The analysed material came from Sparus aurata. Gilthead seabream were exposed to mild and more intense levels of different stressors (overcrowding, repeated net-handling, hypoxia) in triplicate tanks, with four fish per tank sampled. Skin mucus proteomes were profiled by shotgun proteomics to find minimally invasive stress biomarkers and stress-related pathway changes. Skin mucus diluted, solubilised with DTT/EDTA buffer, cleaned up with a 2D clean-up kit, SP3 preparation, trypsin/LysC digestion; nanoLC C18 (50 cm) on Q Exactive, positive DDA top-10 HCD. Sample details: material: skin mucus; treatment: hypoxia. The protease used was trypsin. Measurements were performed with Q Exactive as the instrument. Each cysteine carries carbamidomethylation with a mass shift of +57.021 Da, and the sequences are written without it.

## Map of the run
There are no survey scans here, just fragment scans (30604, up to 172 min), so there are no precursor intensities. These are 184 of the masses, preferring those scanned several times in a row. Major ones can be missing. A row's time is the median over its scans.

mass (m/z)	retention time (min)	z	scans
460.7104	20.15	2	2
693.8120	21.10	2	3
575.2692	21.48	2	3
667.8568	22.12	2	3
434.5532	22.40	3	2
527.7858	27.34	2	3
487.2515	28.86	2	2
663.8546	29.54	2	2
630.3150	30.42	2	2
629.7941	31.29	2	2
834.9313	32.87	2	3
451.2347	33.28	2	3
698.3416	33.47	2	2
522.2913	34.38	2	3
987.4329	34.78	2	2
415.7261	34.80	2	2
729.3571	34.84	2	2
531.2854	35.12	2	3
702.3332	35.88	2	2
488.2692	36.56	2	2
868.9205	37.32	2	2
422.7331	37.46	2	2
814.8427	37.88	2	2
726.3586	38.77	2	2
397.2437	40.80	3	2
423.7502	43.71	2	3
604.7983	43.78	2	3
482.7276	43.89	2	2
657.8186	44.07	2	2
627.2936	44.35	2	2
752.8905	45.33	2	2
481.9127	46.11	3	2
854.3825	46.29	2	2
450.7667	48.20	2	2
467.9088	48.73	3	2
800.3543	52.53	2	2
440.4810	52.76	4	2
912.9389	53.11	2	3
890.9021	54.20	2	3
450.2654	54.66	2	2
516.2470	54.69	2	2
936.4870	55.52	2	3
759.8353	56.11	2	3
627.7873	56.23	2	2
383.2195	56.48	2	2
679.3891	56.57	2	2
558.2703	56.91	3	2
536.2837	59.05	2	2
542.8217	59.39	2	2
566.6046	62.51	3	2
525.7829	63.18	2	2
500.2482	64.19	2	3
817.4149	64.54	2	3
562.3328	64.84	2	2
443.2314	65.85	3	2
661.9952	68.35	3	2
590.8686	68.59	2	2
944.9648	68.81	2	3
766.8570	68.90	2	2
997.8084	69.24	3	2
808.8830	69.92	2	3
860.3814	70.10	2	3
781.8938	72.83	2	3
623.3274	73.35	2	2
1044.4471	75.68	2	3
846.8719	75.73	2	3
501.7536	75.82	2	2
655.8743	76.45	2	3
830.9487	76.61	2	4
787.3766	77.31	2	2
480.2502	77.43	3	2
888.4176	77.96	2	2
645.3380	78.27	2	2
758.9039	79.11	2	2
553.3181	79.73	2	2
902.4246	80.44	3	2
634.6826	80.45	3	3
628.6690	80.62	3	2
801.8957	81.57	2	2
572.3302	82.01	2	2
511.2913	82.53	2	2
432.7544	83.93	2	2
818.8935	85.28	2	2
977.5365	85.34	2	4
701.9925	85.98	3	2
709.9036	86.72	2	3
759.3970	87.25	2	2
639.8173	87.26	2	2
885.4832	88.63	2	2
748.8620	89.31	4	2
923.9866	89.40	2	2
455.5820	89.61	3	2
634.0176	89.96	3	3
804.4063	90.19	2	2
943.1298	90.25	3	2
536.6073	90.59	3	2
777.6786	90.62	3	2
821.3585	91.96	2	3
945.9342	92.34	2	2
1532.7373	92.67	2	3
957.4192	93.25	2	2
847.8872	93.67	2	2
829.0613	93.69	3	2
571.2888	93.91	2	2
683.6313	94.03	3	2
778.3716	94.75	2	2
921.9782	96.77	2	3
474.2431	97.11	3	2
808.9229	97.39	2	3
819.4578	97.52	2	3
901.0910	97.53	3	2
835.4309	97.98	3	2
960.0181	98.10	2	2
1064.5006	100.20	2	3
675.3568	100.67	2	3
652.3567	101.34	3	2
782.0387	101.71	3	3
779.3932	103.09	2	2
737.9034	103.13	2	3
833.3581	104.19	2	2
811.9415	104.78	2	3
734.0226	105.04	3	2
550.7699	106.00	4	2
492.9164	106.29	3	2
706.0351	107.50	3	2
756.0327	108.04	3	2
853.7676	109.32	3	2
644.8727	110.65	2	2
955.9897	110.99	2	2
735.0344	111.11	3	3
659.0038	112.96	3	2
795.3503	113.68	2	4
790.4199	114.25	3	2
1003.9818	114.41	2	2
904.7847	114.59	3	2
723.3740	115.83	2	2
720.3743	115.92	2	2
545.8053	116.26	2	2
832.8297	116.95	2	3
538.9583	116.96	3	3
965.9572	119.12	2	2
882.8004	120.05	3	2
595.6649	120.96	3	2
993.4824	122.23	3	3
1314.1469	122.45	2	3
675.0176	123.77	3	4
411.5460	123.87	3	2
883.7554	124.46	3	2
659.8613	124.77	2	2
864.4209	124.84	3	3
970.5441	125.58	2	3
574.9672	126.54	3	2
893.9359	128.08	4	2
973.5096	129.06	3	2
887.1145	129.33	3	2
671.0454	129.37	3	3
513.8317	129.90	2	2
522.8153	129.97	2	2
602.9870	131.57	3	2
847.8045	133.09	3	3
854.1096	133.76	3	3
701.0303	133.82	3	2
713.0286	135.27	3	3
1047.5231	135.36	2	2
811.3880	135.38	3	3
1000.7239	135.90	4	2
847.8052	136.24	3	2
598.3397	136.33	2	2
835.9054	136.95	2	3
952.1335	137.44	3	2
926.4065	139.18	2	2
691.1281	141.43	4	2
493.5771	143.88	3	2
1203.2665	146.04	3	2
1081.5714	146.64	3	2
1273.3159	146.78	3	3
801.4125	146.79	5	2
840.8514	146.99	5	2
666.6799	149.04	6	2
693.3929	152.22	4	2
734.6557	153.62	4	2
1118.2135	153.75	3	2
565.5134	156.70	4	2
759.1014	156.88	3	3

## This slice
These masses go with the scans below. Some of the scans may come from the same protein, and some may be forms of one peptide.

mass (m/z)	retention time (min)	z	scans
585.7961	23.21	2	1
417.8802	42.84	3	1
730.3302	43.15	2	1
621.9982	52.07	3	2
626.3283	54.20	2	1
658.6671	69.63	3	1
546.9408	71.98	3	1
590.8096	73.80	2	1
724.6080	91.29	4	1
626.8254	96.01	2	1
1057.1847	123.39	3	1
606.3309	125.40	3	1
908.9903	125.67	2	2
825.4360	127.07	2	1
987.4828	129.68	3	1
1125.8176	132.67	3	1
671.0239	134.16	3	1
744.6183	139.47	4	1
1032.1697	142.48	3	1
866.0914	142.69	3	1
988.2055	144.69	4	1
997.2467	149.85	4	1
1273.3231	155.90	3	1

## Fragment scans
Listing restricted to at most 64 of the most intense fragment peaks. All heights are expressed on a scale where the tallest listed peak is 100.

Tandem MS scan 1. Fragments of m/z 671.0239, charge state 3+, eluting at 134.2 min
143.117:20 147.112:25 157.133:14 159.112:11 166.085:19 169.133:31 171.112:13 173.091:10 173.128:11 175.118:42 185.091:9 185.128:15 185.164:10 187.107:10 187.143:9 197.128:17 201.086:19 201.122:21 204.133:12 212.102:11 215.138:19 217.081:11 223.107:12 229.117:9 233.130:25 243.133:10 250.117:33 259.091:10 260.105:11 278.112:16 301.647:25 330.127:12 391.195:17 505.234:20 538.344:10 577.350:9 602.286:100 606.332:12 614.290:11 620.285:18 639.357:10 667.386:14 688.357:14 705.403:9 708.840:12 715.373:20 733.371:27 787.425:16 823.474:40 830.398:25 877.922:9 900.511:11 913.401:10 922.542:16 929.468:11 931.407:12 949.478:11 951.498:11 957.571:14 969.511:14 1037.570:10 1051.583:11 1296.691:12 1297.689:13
Rank 1: NYLLQHVTIVDLPGTGDR
Certainty: 99%
Close rivals: nothing close
Source protein: Nuclear GTPase SLIP-GC-like (LOC115575308, A0A671Y207)
Matched peaks: 175.12: y(1)+, 250.12: a(2)+, 278.11: b(2)+, 301.65: y(6)++, 391.20: b(3)+, 505.23: y(5)+, 602.29: y(6)+, 715.37: y(7)+, 830.40: y(8)+, 929.47: y(9)+, 951.50: b(8)-H2O+, 969.51: b(8)+, 1296.69: b(11)+, 1297.69: b(11)+ isotope
Another precursor seems to contribute: TFEHVTSEIGAEEAEEVGVEHLLR/4 at m/z 671.08, with 538.34: y(4)+, 614.29: b(5)+, 667.39: y(5)+, 823.47: y(7)+, 922.54: y(8)+, 931.41: b(8)+, 1051.58: y(9)+

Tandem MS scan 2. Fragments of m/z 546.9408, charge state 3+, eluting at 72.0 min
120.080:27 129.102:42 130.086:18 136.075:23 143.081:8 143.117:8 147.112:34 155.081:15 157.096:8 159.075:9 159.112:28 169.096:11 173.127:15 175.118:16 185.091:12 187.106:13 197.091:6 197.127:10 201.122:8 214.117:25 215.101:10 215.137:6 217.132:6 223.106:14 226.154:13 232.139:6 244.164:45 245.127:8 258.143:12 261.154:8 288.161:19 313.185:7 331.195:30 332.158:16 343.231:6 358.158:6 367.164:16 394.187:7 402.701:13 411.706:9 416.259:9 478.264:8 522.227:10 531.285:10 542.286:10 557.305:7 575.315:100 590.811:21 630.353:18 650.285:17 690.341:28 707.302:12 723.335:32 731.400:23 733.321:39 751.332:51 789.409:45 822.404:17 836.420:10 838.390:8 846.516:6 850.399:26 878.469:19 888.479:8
Rank 1: SYRDQTVVDPFSPK
Certainty: 99%
Close rivals: nothing close
Source protein: Structural maintenance of chromosomes protein (SMC3, A0A671VZ42)
Matched peaks: 120.08: Imm-F, 129.10: y(1)-H2O+, 130.09: y(1)-NH3+, 136.08: Imm-Y, 147.11: y(1)+, 157.10: y(3)-H2O++, 173.13: TV-CO internal, 185.09: SP internal, 187.11: VD-CO internal, 201.12: TV internal, 215.10: VD internal, 217.13: PF-CO internal, 223.11: a(2)+, 226.15: y(2)-H2O+, 244.16: y(2)+, 245.13: PF internal, 288.16: y(5)++, 313.19: y(3)-H2O+, 331.20: y(3)+, 332.16: PFS internal, 367.16: b(6)-H2O++, 478.26: y(4)+, 522.23: b(4)+, 557.31: y(5)-H2O+, 575.32: y(5)+, 650.29: b(5)+, 690.34: y(6)+, 723.34: a(6)+, 733.32: b(6)-H2O+, 751.33: b(6)+, 789.41: y(7)+, 822.40: a(7)+, 850.40: b(7)+, 888.48: y(8)+

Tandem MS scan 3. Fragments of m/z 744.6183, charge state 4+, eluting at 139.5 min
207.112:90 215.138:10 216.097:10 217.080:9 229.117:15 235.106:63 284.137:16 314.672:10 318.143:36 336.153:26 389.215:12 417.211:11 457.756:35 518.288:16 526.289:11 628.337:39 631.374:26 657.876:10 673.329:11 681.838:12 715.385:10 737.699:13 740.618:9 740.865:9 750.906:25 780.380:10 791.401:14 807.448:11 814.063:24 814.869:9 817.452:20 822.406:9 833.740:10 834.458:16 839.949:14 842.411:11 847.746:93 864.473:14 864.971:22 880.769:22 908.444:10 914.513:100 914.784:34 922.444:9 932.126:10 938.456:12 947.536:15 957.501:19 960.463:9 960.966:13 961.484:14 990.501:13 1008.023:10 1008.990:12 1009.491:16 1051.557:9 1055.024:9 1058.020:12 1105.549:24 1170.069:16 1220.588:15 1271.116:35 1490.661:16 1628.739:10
Rank 1: YATVTTETEWDRLTQEHPWLLTER
Certainty: 99%
Close rivals: nothing close
Source protein: a variant or close relative of ATP-citrate synthase (ACLY, A0A671XM43)
Matched peaks: 207.11: a(2)+, 215.14: LT internal, 235.11: b(2)+, 284.14: PW internal, 318.14: b(3)-H2O+, 336.15: b(3)+, 417.21: b(4)-H2O+, 457.76: y(7)++, 518.29: y(4)+, 526.29: y(8)++, 631.37: y(5)+, 780.38: y(18)+++, 814.06: y(19)+++, 817.45: y(6)+, 839.95: y(13)++, 847.75: y(20)+++, 880.77: y(21)+++, 990.50: y(15)++, 1051.56: y(8)+, 1055.02: y(16)++, 1105.55: y(17)++, 1170.07: y(18)++, 1220.59: y(19)++, 1271.12: y(20)++

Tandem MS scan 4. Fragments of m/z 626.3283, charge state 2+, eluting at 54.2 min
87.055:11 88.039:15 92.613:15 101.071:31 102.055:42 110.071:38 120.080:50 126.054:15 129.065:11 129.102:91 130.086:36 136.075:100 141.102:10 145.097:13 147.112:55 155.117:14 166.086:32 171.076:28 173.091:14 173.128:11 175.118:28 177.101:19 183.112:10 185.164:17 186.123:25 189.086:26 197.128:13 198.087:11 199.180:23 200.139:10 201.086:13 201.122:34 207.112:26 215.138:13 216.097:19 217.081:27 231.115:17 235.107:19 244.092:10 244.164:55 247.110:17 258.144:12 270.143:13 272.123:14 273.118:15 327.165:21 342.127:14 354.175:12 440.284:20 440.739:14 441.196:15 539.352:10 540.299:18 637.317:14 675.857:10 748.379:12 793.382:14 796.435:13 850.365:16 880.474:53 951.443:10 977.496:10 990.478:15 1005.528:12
Rank 1: QSGVPEDVPVPK
Certainty: 90%
Close rivals: nothing close
Source protein: Cyclin-dependent kinase 12 (CDK12, A0A671XFR8)
Matched peaks: 88.04: Imm-D, 101.07: a(1)+, 102.06: Imm-E, 129.10: y(1)-H2O+, 130.09: y(1)-NH3+, 147.11: y(1)+, 198.09: b(2)-H2O+, 216.10: b(2)+, 244.16: y(2)+, 273.12: b(3)+, 342.13: PED internal, 354.18: b(4)-H2O+, 440.28: y(4)+, 440.74: y(8)++, 441.20: VPED internal, 539.35: y(5)+, 637.32: PEDVPV internal, 880.47: y(8)+, 990.48: b(10)-H2O+

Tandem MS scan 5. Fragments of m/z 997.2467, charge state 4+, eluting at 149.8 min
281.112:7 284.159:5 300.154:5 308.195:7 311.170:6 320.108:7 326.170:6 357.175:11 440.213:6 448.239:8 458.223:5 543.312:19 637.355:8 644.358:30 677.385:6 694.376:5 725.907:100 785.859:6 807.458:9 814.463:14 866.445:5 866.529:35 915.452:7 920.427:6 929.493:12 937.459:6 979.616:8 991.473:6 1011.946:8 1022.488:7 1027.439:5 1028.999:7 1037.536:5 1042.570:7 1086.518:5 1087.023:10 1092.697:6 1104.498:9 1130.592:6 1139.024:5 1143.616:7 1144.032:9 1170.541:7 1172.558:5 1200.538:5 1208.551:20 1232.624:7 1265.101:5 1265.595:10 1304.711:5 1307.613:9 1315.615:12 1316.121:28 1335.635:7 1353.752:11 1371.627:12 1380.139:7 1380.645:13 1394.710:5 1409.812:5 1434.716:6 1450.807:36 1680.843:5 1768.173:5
Rank 1: GMMLEDLENALAEHAPAGGDLASELPPLTIDGIPVSVDK
Certainty: 90%
Close rivals: nothing close
Source protein: Nuclear respiratory factor 1 (NRF1, A0A671YYG3)
Matched peaks: 284.16: PVS internal, 300.15: DLA internal, 308.20: LPP internal, 320.11: b(3)+, 357.18: LEN internal, 448.24: y(4)+, 637.36: PPLTID internal, 644.36: y(6)+, 677.39: y(13)++, 725.91: y(14)++, 814.46: y(8)+, 929.49: y(9)+, 1011.95: b(20)++, 1042.57: y(10)+, 1143.62: y(11)+, 1200.54: b(11)-NH3+, 1353.75: y(13)+, 1450.81: y(14)+

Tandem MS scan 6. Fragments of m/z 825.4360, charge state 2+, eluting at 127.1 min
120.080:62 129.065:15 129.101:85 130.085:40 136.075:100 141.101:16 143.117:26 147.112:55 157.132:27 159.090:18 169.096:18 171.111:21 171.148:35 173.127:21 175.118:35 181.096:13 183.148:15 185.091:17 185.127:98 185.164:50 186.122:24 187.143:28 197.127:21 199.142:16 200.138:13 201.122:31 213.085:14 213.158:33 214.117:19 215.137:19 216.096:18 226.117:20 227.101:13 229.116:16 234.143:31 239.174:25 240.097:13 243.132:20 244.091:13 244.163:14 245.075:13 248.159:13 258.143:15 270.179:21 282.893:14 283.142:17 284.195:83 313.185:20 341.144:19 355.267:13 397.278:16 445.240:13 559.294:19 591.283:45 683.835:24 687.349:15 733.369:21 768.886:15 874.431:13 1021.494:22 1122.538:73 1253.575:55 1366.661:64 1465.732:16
Rank 1: IAVLMTMIREEESK
Certainty: 99%
Close rivals: nothing close
Source protein: EH-domain containing 4 (ehd4, A0A671V8X3)
Matched peaks: 129.10: y(1)-H2O+, 130.09: y(1)-NH3+, 147.11: y(1)+, 157.13: a(2)+, 185.13: b(2)+, 234.14: y(2)+, 284.20: b(3)+, 397.28: b(4)+, 683.84: y(11)++, 733.37: y(12)++, 768.89: y(13)++, 1021.49: y(8)+, 1122.54: y(9)+, 1253.58: y(10)+, 1366.66: y(11)+, 1465.73: y(12)+

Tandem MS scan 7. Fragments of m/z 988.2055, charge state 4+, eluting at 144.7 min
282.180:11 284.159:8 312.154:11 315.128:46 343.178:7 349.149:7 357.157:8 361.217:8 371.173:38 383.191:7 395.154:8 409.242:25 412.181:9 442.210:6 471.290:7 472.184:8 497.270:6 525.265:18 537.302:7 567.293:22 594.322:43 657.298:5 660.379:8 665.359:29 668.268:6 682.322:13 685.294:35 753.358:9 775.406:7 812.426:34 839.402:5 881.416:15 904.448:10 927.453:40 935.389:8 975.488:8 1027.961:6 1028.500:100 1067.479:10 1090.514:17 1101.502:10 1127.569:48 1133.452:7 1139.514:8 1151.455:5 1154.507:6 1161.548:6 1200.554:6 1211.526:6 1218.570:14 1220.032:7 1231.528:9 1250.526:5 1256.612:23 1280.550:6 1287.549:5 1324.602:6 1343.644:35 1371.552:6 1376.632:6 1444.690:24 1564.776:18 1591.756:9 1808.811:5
Rank 1: APPAMVSGGAFEGSQDGPFGHGYGEGISAGADAEDWIVSR
Certainty: 90%
Close rivals: nothing close
Source protein: EH-domain containing 4 (ehd4, A0A671V8X3)
Matched peaks: 361.22: y(3)+, 567.29: b(6)+, 660.38: y(5)+, 775.41: y(6)+, 839.40: b(10)+, 904.45: y(7)+, 975.49: y(8)+, 1090.51: y(9)+, 1161.55: y(10)+, 1200.55: y(11)-H2O+, 1218.57: y(11)+, 1376.63: y(13)+

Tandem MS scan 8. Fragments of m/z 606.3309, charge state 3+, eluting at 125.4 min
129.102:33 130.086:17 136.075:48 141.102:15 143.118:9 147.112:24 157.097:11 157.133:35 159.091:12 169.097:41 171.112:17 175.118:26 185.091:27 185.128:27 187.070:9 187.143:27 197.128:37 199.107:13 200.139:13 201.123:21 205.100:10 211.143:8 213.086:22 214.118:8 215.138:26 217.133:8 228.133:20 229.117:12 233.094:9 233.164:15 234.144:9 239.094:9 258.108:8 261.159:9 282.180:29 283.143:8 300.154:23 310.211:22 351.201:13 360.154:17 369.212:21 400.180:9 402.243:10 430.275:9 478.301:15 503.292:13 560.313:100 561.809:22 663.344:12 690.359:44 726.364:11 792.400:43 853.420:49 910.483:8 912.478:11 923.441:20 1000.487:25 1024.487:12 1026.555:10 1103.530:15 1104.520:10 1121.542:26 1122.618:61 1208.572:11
Rank 1: ITLPALSPTMTMGTVQR
Certainty: 90%
Close rivals: nothing close
Source protein: Acetyltransferase component of pyruvate dehydrogenase complex (DLAT, A0A671VAA6)
Matched peaks: 175.12: y(1)+, 187.14: a(2)+, 197.13: b(2)-H2O+, 215.14: b(2)+, 282.18: LPA internal, 310.21: b(3)-H2O+, 369.21: PALS internal, 402.24: y(3)+, 478.30: b(5)-H2O+, 503.29: y(4)+, 560.31: y(5)+, 792.40: y(7)+, 923.44: y(8)+, 1024.49: y(9)+, 1103.53: y(10)-H2O+, 1104.52: y(10)-NH3+, 1121.54: y(10)+, 1208.57: y(11)+

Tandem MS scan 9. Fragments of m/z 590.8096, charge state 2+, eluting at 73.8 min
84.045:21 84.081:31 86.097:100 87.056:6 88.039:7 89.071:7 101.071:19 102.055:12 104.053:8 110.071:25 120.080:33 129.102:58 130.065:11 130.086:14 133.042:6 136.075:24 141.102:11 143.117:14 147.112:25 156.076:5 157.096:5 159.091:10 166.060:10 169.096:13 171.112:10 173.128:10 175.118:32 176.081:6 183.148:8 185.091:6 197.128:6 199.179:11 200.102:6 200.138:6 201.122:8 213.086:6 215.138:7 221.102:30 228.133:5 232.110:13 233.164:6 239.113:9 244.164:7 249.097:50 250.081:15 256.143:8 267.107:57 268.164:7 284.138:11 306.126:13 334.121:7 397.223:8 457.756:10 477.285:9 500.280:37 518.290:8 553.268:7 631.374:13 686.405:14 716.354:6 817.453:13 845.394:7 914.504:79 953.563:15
Against scan 3, this peptide measures about 1794.84 Da lighter. Recurring here: that scan's y(4)+, y(5)+, y(6)+ and y(7)++.
Rank 1: EHPWLLTER
Certainty: 99%
Close rivals: nothing close
Source protein: ATP-citrate synthase (ACLY, A0A671XM43)
Matched peaks: 84.05: Imm-E-H2O, 86.10: Imm-L/I, 102.06: a(1)+, 110.07: Imm-H, 159.09: Imm-W, 175.12: y(1)+, 197.13: LT-H2O internal, 215.14: LT internal, 239.11: a(2)+, 249.10: b(2)-H2O+, 256.14: PW-CO internal, 267.11: b(2)+, 284.14: PW internal, 397.22: PWL internal, 457.76: y(7)++, 500.28: y(4)-H2O+, 518.29: y(4)+, 631.37: y(5)+, 817.45: y(6)+, 914.50: y(7)+

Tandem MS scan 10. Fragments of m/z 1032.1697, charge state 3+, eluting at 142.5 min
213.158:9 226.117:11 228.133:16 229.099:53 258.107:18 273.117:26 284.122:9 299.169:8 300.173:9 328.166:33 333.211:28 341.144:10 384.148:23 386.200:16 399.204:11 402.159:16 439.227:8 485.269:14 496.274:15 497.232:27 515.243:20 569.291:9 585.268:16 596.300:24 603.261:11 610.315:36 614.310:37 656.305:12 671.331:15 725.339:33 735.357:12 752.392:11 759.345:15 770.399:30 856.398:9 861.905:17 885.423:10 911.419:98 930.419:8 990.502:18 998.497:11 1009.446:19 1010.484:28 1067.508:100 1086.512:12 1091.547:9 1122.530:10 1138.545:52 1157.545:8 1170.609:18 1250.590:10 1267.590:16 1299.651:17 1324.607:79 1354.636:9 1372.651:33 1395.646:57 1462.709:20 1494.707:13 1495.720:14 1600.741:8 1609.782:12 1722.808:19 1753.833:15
Rank 1: ESGQLVGVDLSTGEPMVAGEAGVWDNYSVK
Certainty: 90%
Close rivals: nothing close
Source protein: Chaperonin containing TCP1, subunit 6A (zeta 1) (CCT6B, A0A671X5C7)
Matched peaks: 213.16: LV internal, 228.13: VAG internal, 229.10: PM internal, 258.11: AGE internal, 273.12: SGQ internal, 284.12: GEP internal, 299.17: GQL internal, 328.17: PMV internal, 333.21: y(3)+, 384.15: b(4)-H2O+, 386.20: SGQL internal, 399.20: PMVA internal, 402.16: b(4)+, 496.27: y(4)+, 497.23: b(5)-H2O+, 515.24: b(5)+, 585.27: PMVAGE internal, 596.30: b(6)-H2O+, 610.32: y(5)+, 614.31: b(6)+, 671.33: b(7)+, 725.34: y(6)+, 752.39: b(8)-H2O+, 770.40: b(8)+, 861.91: y(16)++, 885.42: b(9)+, 911.42: y(7)+, 1010.48: y(8)+, 1067.51: y(9)+, 1138.55: y(10)+, 1267.59: y(11)+, 1324.61: y(12)+, 1354.64: b(14)-H2O+, 1372.65: b(14)+, 1395.65: y(13)+, 1494.71: y(14)+, 1495.72: y(14)+ isotope, 1600.74: b(16)+, 1722.81: y(16)+, 1753.83: b(18)-NH3+

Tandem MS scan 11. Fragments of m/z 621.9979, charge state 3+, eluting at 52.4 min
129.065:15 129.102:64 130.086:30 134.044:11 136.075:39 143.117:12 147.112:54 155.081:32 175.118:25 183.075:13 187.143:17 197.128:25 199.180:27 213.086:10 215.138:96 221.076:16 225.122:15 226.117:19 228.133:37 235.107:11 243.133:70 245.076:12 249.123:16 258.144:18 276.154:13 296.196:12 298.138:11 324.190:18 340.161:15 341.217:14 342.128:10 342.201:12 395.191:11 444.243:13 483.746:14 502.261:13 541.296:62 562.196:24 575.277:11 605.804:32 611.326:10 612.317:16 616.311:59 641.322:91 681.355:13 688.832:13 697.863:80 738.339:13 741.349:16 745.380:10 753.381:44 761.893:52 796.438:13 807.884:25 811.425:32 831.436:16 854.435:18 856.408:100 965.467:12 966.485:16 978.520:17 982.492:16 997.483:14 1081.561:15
Rank 1: ELVQIAGRPTEEPPAEK
Certainty: 99%
Close rivals: nothing close
Source protein: Protein phosphatase 1G (PPM1G, A0A671YMP4)
Matched peaks: 129.07: AG internal, 129.10: y(1)-H2O+, 130.09: y(1)-NH3+, 147.11: y(1)+, 215.14: a(2)+, 225.12: b(2)-H2O+, 228.13: VQ internal, 243.13: b(2)+, 258.14: y(2)-H2O+, 276.15: y(2)+, 298.14: PAE internal, 324.19: b(3)-H2O+, 341.22: LVQ internal, 342.20: b(3)+, 395.19: EPPA internal, 444.24: y(4)+, 541.30: y(5)+, 605.80: y(11)++, 641.32: y(12)++, 697.86: y(13)++, 753.38: y(14)-NH3++, 761.89: y(14)++, 811.43: y(15)++, 997.48: y(9)+

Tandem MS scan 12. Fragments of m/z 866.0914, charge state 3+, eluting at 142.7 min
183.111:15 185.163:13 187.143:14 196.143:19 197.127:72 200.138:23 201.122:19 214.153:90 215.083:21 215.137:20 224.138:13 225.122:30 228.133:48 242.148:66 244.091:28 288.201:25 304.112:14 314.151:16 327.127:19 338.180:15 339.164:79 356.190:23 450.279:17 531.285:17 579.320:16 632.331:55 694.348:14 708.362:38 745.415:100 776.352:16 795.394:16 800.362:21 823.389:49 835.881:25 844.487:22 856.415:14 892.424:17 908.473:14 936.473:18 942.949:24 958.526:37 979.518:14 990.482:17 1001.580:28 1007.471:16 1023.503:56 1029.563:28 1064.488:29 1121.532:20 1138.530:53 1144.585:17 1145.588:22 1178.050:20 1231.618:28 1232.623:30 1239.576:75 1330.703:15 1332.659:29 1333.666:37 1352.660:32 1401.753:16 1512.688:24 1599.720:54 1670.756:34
Rank 1: QINLNETLASCLTDSIDEEFRK
Certainty: 99%
Close rivals: nothing close
Source protein: Nuclear GTPase SLIP-GC-like (LOC115575308, A0A671Y207)
Matched peaks: 183.11: SI-H2O internal, 187.14: TL-CO internal, 197.13: TL-H2O internal, 200.14: IN-CO internal, 201.12: SI internal, 214.15: a(2)+, 215.14: TL internal, 224.14: b(2)-H2O+, 225.12: b(2)-NH3+, 228.13: IN internal, 242.15: b(2)+, 244.09: NE internal, 304.11: TDS internal, 338.18: b(3)-H2O+, 339.16: b(3)-NH3+, 356.19: b(3)+, 450.28: y(3)+, 579.32: y(4)+, 694.35: b(6)-H2O+, 708.36: y(5)+, 795.39: b(7)-H2O+, 800.36: y(13)++, 823.39: y(6)+, 835.88: y(14)++, 892.42: y(15)++, 908.47: b(8)-H2O+, 936.47: y(7)+, 942.95: y(16)++, 979.52: b(9)-H2O+, 1007.47: y(17)++, 1023.50: y(8)+, 1064.49: y(18)++, 1138.53: y(9)+, 1178.05: y(20)++, 1239.58: y(10)+, 1352.66: y(11)+, 1512.69: y(12)+, 1599.72: y(13)+, 1670.76: y(14)+

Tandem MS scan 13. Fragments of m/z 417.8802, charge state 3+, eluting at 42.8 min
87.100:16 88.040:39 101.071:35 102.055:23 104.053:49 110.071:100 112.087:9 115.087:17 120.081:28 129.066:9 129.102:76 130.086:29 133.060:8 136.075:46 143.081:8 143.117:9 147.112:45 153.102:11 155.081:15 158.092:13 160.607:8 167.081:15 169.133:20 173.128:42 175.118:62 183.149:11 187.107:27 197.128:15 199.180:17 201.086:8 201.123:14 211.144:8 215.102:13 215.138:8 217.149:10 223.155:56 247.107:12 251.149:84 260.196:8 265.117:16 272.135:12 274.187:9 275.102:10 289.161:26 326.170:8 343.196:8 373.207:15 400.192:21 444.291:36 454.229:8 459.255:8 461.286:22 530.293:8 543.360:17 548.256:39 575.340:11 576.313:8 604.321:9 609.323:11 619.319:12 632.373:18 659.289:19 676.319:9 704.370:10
Rank 1: HIPLDQMQNR
Certainty: 99%
Close rivals: nothing close
Source protein: Aminoacyl tRNA synthetase complex interacting multifunctional protein 1a (AIMP1, A0A671WZG6)
Matched peaks: 88.04: Imm-D, 101.07: Imm-Q, 104.05: Imm-M, 110.07: Imm-H, 112.09: Imm-R-NH3, 158.09: y(1)-NH3+, 175.12: y(1)+, 223.16: a(2)+, 251.15: b(2)+, 272.14: y(2)-NH3+, 289.16: y(2)+, 326.17: PLD internal, 400.19: y(3)-NH3+, 454.23: PLDQ internal, 461.29: b(4)+, 548.26: y(4)+, 576.31: b(5)+, 659.29: y(5)-NH3+, 676.32: y(5)+, 704.37: b(6)+

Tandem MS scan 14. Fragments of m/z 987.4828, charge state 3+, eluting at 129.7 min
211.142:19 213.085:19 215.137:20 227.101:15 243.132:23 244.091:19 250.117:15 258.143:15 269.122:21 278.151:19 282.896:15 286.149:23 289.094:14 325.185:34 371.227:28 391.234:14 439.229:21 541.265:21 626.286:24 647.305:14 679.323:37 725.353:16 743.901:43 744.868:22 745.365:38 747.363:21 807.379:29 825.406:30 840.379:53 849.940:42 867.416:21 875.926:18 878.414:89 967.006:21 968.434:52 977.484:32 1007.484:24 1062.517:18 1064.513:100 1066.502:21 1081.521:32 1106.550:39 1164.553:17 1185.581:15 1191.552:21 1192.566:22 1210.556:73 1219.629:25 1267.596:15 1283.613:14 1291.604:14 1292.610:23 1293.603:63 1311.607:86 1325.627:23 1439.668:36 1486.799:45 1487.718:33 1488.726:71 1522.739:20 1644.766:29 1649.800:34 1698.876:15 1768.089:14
Rank 1: ERPQDVDQLETPLNNFSVAQCQLMK
Certainty: 99%
Close rivals: nothing close
Source protein: RAC-alpha serine/threonine-protein kinase (AKT1, A0A671XJ74)
Matched peaks: 211.14: PL internal, 215.14: LE-CO internal, 243.13: LE internal, 244.09: QD internal, 258.14: SVA internal, 269.12: b(2)-NH3+, 278.15: y(2)+, 286.15: b(2)+, 289.09: QC internal, 325.19: PLN internal, 391.23: y(3)+, 439.23: PLNN internal, 541.27: b(9)++, 626.29: b(5)+, 647.31: b(11)-H2O++, 679.32: y(5)+, 725.35: b(6)+, 807.38: y(6)+, 825.41: y(14)++, 840.38: b(7)+, 867.42: y(15)-NH3++, 875.93: y(15)++, 878.41: y(7)+, 968.43: b(8)+, 977.48: y(8)+, 1064.51: y(9)+, 1081.52: b(9)+, 1210.56: b(10)+, 1283.61: a(11)+, 1293.60: b(11)-H2O+, 1311.61: b(11)+, 1325.63: y(11)+, 1439.67: y(12)+, 1649.80: y(14)+

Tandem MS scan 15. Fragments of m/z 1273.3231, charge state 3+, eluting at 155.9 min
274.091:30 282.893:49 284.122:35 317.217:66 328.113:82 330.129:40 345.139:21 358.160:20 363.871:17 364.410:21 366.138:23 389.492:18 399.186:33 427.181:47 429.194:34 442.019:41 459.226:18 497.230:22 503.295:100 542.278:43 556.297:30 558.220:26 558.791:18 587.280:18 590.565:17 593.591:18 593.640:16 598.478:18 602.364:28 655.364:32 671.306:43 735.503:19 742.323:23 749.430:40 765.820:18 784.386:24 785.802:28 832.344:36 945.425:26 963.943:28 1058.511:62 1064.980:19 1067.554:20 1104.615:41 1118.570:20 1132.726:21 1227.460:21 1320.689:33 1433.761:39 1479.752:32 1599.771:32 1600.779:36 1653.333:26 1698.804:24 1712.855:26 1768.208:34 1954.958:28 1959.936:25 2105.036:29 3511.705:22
Rank 1: none found

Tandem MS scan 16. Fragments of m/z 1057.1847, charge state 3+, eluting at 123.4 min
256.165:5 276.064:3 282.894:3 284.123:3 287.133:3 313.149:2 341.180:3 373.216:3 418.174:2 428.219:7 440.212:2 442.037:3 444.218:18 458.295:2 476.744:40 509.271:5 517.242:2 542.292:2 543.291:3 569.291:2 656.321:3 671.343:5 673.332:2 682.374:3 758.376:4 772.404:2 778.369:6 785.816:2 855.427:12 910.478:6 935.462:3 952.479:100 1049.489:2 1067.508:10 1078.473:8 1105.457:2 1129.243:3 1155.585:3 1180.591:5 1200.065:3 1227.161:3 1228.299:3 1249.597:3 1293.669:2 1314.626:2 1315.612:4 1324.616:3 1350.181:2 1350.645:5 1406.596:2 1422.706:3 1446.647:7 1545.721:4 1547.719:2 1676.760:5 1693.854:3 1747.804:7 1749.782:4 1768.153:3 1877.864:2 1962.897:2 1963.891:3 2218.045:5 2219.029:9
Rank 1: GVVSQAMVMCASSPDKVEILDPPSGAVPGDR
Certainty: 90%
Close rivals: nothing close
Source protein: Aminoacyl tRNA synthetase complex interacting multifunctional protein 1a (AIMP1, A0A671WZG6)
Matched peaks: 256.17: b(3)+, 287.13: SQA internal, 313.15: PSGA internal, 341.18: PDK internal, 418.17: SQAM internal, 428.22: y(9)++, 444.22: y(4)+, 476.74: y(10)++, 509.27: PPSGAV internal, 542.29: b(6)+, 543.29: y(5)+, 569.29: PDKVE internal, 671.34: y(7)+, 673.33: b(7)+, 682.37: PDKVEI internal, 758.38: y(8)+, 772.40: b(8)+, 855.43: y(9)+, 935.46: y(10)-NH3+, 952.48: y(10)+, 1049.49: y(11)-H2O+, 1067.51: y(11)+, 1180.59: y(12)+, 1293.67: y(13)+, 1314.63: y(25)++, 1422.71: y(14)+, 1747.80: b(17)+, 2218.05: b(21)+

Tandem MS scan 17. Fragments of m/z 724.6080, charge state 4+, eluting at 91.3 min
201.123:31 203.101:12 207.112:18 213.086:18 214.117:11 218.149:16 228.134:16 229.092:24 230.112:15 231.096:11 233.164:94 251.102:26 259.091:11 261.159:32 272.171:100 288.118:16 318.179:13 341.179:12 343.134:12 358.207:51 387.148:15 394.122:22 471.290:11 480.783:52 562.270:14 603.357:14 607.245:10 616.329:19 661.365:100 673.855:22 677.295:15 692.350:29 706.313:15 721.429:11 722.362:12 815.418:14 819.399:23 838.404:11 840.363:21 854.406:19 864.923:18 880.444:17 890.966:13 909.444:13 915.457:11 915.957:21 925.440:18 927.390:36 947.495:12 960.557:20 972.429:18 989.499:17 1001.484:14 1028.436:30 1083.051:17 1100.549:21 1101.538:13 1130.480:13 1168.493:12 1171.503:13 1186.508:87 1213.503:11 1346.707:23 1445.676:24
Rank 1: VTTGEENPDDAAHVLPSSDPAAHLLPNK
Certainty: 90%
Close rivals: nothing close
Source protein: DNA-dependent protein kinase catalytic subunit (PRKDC, A0A671UAY7)
Matched peaks: 201.12: b(2)+, 261.16: y(2)+, 288.12: TGE internal, 341.18: b(4)-H2O+, 358.21: y(3)+, 387.15: PSSD internal, 471.29: y(4)+, 480.78: y(9)++, 603.36: PAAHLL internal, 607.25: PDDAAH internal, 616.33: y(12)-H2O++, 673.86: y(13)++, 721.43: y(6)+, 722.36: y(21)+++, 960.56: y(9)+, 1083.05: y(21)++, 1346.71: y(13)+

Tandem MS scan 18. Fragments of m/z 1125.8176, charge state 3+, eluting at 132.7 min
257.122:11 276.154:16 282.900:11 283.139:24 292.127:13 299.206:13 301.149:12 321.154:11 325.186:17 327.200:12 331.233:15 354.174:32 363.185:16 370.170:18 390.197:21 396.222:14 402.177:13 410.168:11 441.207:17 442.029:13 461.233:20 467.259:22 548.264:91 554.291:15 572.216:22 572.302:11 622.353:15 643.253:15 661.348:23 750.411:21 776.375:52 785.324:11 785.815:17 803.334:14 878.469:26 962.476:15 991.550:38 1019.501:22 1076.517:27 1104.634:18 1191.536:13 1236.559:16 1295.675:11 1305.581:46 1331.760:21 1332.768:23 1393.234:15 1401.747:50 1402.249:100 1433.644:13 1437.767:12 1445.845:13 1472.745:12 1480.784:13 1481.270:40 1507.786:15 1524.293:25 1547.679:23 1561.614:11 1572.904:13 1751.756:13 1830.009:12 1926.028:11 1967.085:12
Rank 1: no peptide assigned
Several fragments fit a peptide of similar m/z: AAALSSAPVQQQQQHQQQINLLLQQYQALK/3 at m/z 1125.27, with 327.20: b(4)+, 331.23: y(3)+, 572.30: b(7)+, 622.35: y(5)+, 750.41: y(6)+, 878.47: y(7)+, 991.55: y(8)+, 1104.63: y(9)+, 1331.76: y(11)+, 1572.90: y(13)+

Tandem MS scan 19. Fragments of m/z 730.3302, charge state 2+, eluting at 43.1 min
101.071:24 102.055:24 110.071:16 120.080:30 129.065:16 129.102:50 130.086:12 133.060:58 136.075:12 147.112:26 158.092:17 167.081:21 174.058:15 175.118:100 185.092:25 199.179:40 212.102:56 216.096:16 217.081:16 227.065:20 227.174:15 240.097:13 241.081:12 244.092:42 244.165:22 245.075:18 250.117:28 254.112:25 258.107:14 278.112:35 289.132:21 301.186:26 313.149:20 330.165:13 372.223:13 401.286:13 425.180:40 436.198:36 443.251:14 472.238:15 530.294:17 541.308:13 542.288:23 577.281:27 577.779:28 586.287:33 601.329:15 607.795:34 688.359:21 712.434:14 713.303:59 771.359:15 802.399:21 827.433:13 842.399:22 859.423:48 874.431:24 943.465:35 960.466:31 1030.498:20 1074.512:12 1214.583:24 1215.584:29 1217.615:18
Rank 1: [+42.0106]-MDPNTGNSASAAGPK
Certainty: 99%
Close rivals: nothing close
Source protein: Diaphanous related formin 1 (DIAPH1, A0A671UCZ0)
Matched peaks: 129.10: y(1)-H2O+, 130.09: y(1)-NH3+, 147.11: y(1)+, 174.06: b(1)+, 244.17: y(2)+, 301.19: y(3)+, 313.15: PNT internal, 372.22: y(4)+, 530.29: y(6)+, 577.28: y(13)-H2O++, 577.78: y(13)-NH3++, 586.29: y(13)++, 601.33: y(7)+, 688.36: y(8)+, 802.40: y(9)+, 842.40: y(10)-NH3+, 859.42: y(10)+, 960.47: y(11)+, 1074.51: y(12)+

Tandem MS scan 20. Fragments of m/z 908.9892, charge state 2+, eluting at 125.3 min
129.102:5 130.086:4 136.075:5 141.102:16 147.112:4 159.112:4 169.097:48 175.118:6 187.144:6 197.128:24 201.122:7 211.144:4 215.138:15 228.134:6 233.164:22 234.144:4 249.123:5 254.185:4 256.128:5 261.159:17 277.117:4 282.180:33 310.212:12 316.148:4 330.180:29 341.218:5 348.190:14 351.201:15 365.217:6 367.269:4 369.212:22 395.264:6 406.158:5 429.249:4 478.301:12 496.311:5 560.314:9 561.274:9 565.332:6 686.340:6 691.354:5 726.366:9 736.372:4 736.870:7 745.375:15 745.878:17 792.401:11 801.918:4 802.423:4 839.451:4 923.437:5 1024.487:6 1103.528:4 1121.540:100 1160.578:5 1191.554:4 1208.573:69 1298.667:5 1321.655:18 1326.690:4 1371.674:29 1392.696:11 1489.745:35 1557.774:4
The same neutral mass as scan 8, at another charge and at about the same time. Shared peaks include scan 8's b(2)+, y(1)+, y(5)+, y(7)+, y(8)+, y(9)+, y(10)+ and y(11)+.
Rank 1: ITLPALSPTMTMGTVQR
Certainty: 99%
Close rivals: nothing close
Source protein: Acetyltransferase component of pyruvate dehydrogenase complex (DLAT, A0A671VAA6)
Matched peaks: 141.10: PA-CO internal, 169.10: PA internal, 175.12: y(1)+, 187.14: a(2)+, 197.13: b(2)-H2O+, 201.12: LS internal, 211.14: LP internal, 215.14: b(2)+, 228.13: VQ internal, 282.18: LPA internal, 310.21: b(3)-H2O+, 369.21: PALS internal, 395.26: LPAL internal, 478.30: b(5)-H2O+, 496.31: b(5)+, 560.31: y(5)+, 561.27: y(10)++, 691.35: y(6)+, 736.37: y(14)-H2O++, 736.87: y(14)-NH3++, 745.38: y(14)++, 745.88: y(14)++ isotope, 792.40: y(7)+, 801.92: y(15)++, 802.42: y(15)++ isotope, 923.44: y(8)+, 1024.49: y(9)+, 1103.53: y(10)-H2O+, 1121.54: y(10)+, 1191.55: y(11)-NH3+, 1208.57: y(11)+, 1321.66: y(12)+, 1392.70: y(13)+, 1489.75: y(14)+

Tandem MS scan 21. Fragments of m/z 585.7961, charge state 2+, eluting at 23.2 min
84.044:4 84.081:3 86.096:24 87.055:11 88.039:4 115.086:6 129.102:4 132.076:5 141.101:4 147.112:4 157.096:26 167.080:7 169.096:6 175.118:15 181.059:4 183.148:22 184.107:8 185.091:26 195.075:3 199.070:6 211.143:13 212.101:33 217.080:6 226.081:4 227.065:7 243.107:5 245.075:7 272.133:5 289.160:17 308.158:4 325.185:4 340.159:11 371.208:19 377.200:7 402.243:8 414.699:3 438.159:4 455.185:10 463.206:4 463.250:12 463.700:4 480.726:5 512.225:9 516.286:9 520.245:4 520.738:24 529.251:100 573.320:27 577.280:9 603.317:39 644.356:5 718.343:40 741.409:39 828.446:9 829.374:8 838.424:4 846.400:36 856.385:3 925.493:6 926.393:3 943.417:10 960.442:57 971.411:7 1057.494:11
Rank 1: LPNQDSNINR
Certainty: 99%
Close rivals: nothing close
Source protein: Nuclear GTPase SLIP-GC-like (LOC115575308, A0A671Y207)
Matched peaks: 84.04: Imm-Q-NH3, 86.10: Imm-L/I, 87.06: Imm-N, 88.04: Imm-D, 175.12: y(1)+, 183.15: a(2)+, 184.11: PN-CO internal, 211.14: b(2)+, 212.10: PN internal, 243.11: NQ internal, 272.13: y(2)-NH3+, 289.16: y(2)+, 308.16: b(3)-NH3+, 325.19: b(3)+, 340.16: PNQ internal, 402.24: y(3)+, 414.70: y(7)-H2O++, 455.19: PNQD internal, 480.73: y(8)++, 516.29: y(4)+, 520.25: y(9)-H2O++, 520.74: y(9)-NH3++, 529.25: y(9)++, 577.28: precursor-NH3++, 603.32: y(5)+, 718.34: y(6)+, 829.37: y(7)-NH3+, 846.40: y(7)+, 943.42: y(8)-NH3+, 960.44: y(8)+, 1057.49: y(9)+

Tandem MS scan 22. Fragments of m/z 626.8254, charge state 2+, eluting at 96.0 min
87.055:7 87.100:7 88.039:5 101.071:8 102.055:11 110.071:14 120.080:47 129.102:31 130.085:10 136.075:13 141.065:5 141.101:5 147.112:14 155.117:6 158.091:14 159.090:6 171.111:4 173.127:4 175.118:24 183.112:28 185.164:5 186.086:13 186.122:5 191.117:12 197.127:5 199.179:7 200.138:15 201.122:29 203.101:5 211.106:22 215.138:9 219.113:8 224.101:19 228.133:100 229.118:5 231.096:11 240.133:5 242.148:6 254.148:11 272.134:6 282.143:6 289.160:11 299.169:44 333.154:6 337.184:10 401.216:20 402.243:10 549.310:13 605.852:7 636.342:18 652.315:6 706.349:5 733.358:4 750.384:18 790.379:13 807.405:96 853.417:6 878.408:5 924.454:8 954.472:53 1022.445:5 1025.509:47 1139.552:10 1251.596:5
Rank 1: LNAFGNSFLNR
Certainty: 99%
Close rivals: nothing close
Source protein: EH-domain containing 4 (ehd4, A0A671V8X3)
Matched peaks: 87.06: Imm-N, 120.08: Imm-F, 158.09: y(1)-NH3+, 175.12: y(1)+, 186.09: NA internal, 191.12: AF-CO internal, 200.14: a(2)+, 211.11: b(2)-NH3+, 219.11: AF internal, 228.13: b(2)+, 272.13: y(2)-NH3+, 282.14: b(3)-NH3+, 289.16: y(2)+, 299.17: b(3)+, 333.15: NAF internal, 402.24: y(3)+, 549.31: y(4)+, 636.34: y(5)+, 733.36: y(6)-NH3+, 750.38: y(6)+, 790.38: y(7)-NH3+, 807.41: y(7)+, 954.47: y(8)+, 1025.51: y(9)+, 1139.55: y(10)+

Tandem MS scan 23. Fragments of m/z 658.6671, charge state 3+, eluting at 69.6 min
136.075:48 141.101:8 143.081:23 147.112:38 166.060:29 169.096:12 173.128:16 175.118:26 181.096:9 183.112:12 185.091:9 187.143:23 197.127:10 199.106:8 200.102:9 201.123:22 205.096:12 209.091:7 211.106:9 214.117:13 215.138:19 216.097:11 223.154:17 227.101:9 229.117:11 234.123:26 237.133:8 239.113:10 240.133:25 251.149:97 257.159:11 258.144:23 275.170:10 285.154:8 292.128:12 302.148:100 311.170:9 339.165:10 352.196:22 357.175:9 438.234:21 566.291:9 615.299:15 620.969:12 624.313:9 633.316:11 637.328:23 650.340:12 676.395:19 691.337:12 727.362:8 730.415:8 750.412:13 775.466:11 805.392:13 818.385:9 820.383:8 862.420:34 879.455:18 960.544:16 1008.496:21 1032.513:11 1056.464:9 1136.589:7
Rank 1: LHTLEDEKEELAQYQK
Certainty: 99%
Close rivals: nothing close
Source protein: Structural maintenance of chromosomes protein (SMC3, A0A671VZ42)
Matched peaks: 136.08: Imm-Y, 147.11: y(1)+, 187.14: TL-CO internal, 197.13: TL-H2O internal, 200.10: AQ internal, 211.11: y(3)-NH3++, 215.14: TL internal, 223.15: a(2)+, 239.11: HT internal, 251.15: b(2)+, 257.16: y(2)-H2O+, 258.14: y(2)-NH3+, 275.17: y(2)+, 292.13: QY internal, 352.20: b(3)+, 438.23: y(3)+, 566.29: y(4)+, 620.97: y(15)+++, 624.31: y(10)-H2O++, 633.32: y(10)++, 637.33: y(5)+, 691.34: b(6)-H2O+, 750.41: y(6)+, 820.38: b(7)-H2O+, 862.42: y(14)++, 879.46: y(7)+, 1008.50: y(8)+, 1136.59: y(9)+

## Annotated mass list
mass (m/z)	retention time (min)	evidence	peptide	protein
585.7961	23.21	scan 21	LPNQDSNINR	Nuclear GTPase SLIP-GC-like (A0A671Y207)
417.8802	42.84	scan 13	HIPLDQMQNR	AIMP1
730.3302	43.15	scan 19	[+42.0106]-MDPNTGNSASAAGPK	DIAPH1
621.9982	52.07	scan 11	ELVQIAGRPTEEPPAEK	PPM1G
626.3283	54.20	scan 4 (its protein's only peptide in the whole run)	QSGVPEDVPVPK	CDK12 (rests on one peptide)
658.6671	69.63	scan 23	LHTLEDEKEELAQYQK	SMC3
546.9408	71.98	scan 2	SYRDQTVVDPFSPK	SMC3
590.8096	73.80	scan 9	EHPWLLTER	ACLY
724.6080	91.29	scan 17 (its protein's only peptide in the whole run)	VTTGEENPDDAAHVLPSSDPAAHLLPNK	PRKDC (rests on one peptide)
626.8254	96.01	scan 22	LNAFGNSFLNR	ehd4
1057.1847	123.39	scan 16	GVVSQAMVMCASSPDKVEILDPPSGAVPGDR	AIMP1
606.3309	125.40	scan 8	ITLPALSPTMTMGTVQR	DLAT
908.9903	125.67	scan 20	ITLPALSPTMTMGTVQR	DLAT
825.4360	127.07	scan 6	IAVLMTMIREEESK	ehd4
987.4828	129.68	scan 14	ERPQDVDQLETPLNNFSVAQCQLMK	AKT1
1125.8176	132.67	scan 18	unknown	-
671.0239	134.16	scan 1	NYLLQHVTIVDLPGTGDR	Nuclear GTPase SLIP-GC-like (A0A671Y207)
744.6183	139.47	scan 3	YATVTTETEWDRLTQEHPWLLTER	a variant or close relative of ACLY
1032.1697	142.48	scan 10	ESGQLVGVDLSTGEPMVAGEAGVWDNYSVK	CCT6B
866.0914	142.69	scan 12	QINLNETLASCLTDSIDEEFRK	Nuclear GTPase SLIP-GC-like (A0A671Y207)
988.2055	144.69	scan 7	APPAMVSGGAFEGSQDGPFGHGYGEGISAGADAEDWIVSR	ehd4
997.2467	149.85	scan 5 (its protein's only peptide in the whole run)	GMMLEDLENALAEHAPAGGDLASELPPLTIDGIPVSVDK	NRF1 (rests on one peptide)
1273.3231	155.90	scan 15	unknown	-

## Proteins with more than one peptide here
- Scans 1, 12 and 21: 3 peptides of Nuclear GTPase SLIP-GC-like (LOC115575308, A0A671Y207). These scans cover residues 151-160, 353-370 and 627-648 of its 836 residues.
- Scans 2 and 23: 2 peptides of Structural maintenance of chromosomes protein (SMC3, A0A671VZ42). These scans cover residues 13-26 and 200-215 of its 1217 residues.
- Scans 3 and 9: 2 peptides of ATP-citrate synthase (ACLY, A0A671XM43) or of its close relatives.
- Scans 6, 7 and 22: 3 peptides of EH-domain containing 4 (ehd4, A0A671V8X3). These scans cover residues 126-136 and 391-444 of its 546 residues.
- Scans 13 and 16: 2 peptides of Aminoacyl tRNA synthetase complex interacting multifunctional protein 1a (AIMP1, A0A671WZG6). These scans cover residues 216-225 and 240-270 of its 332 residues.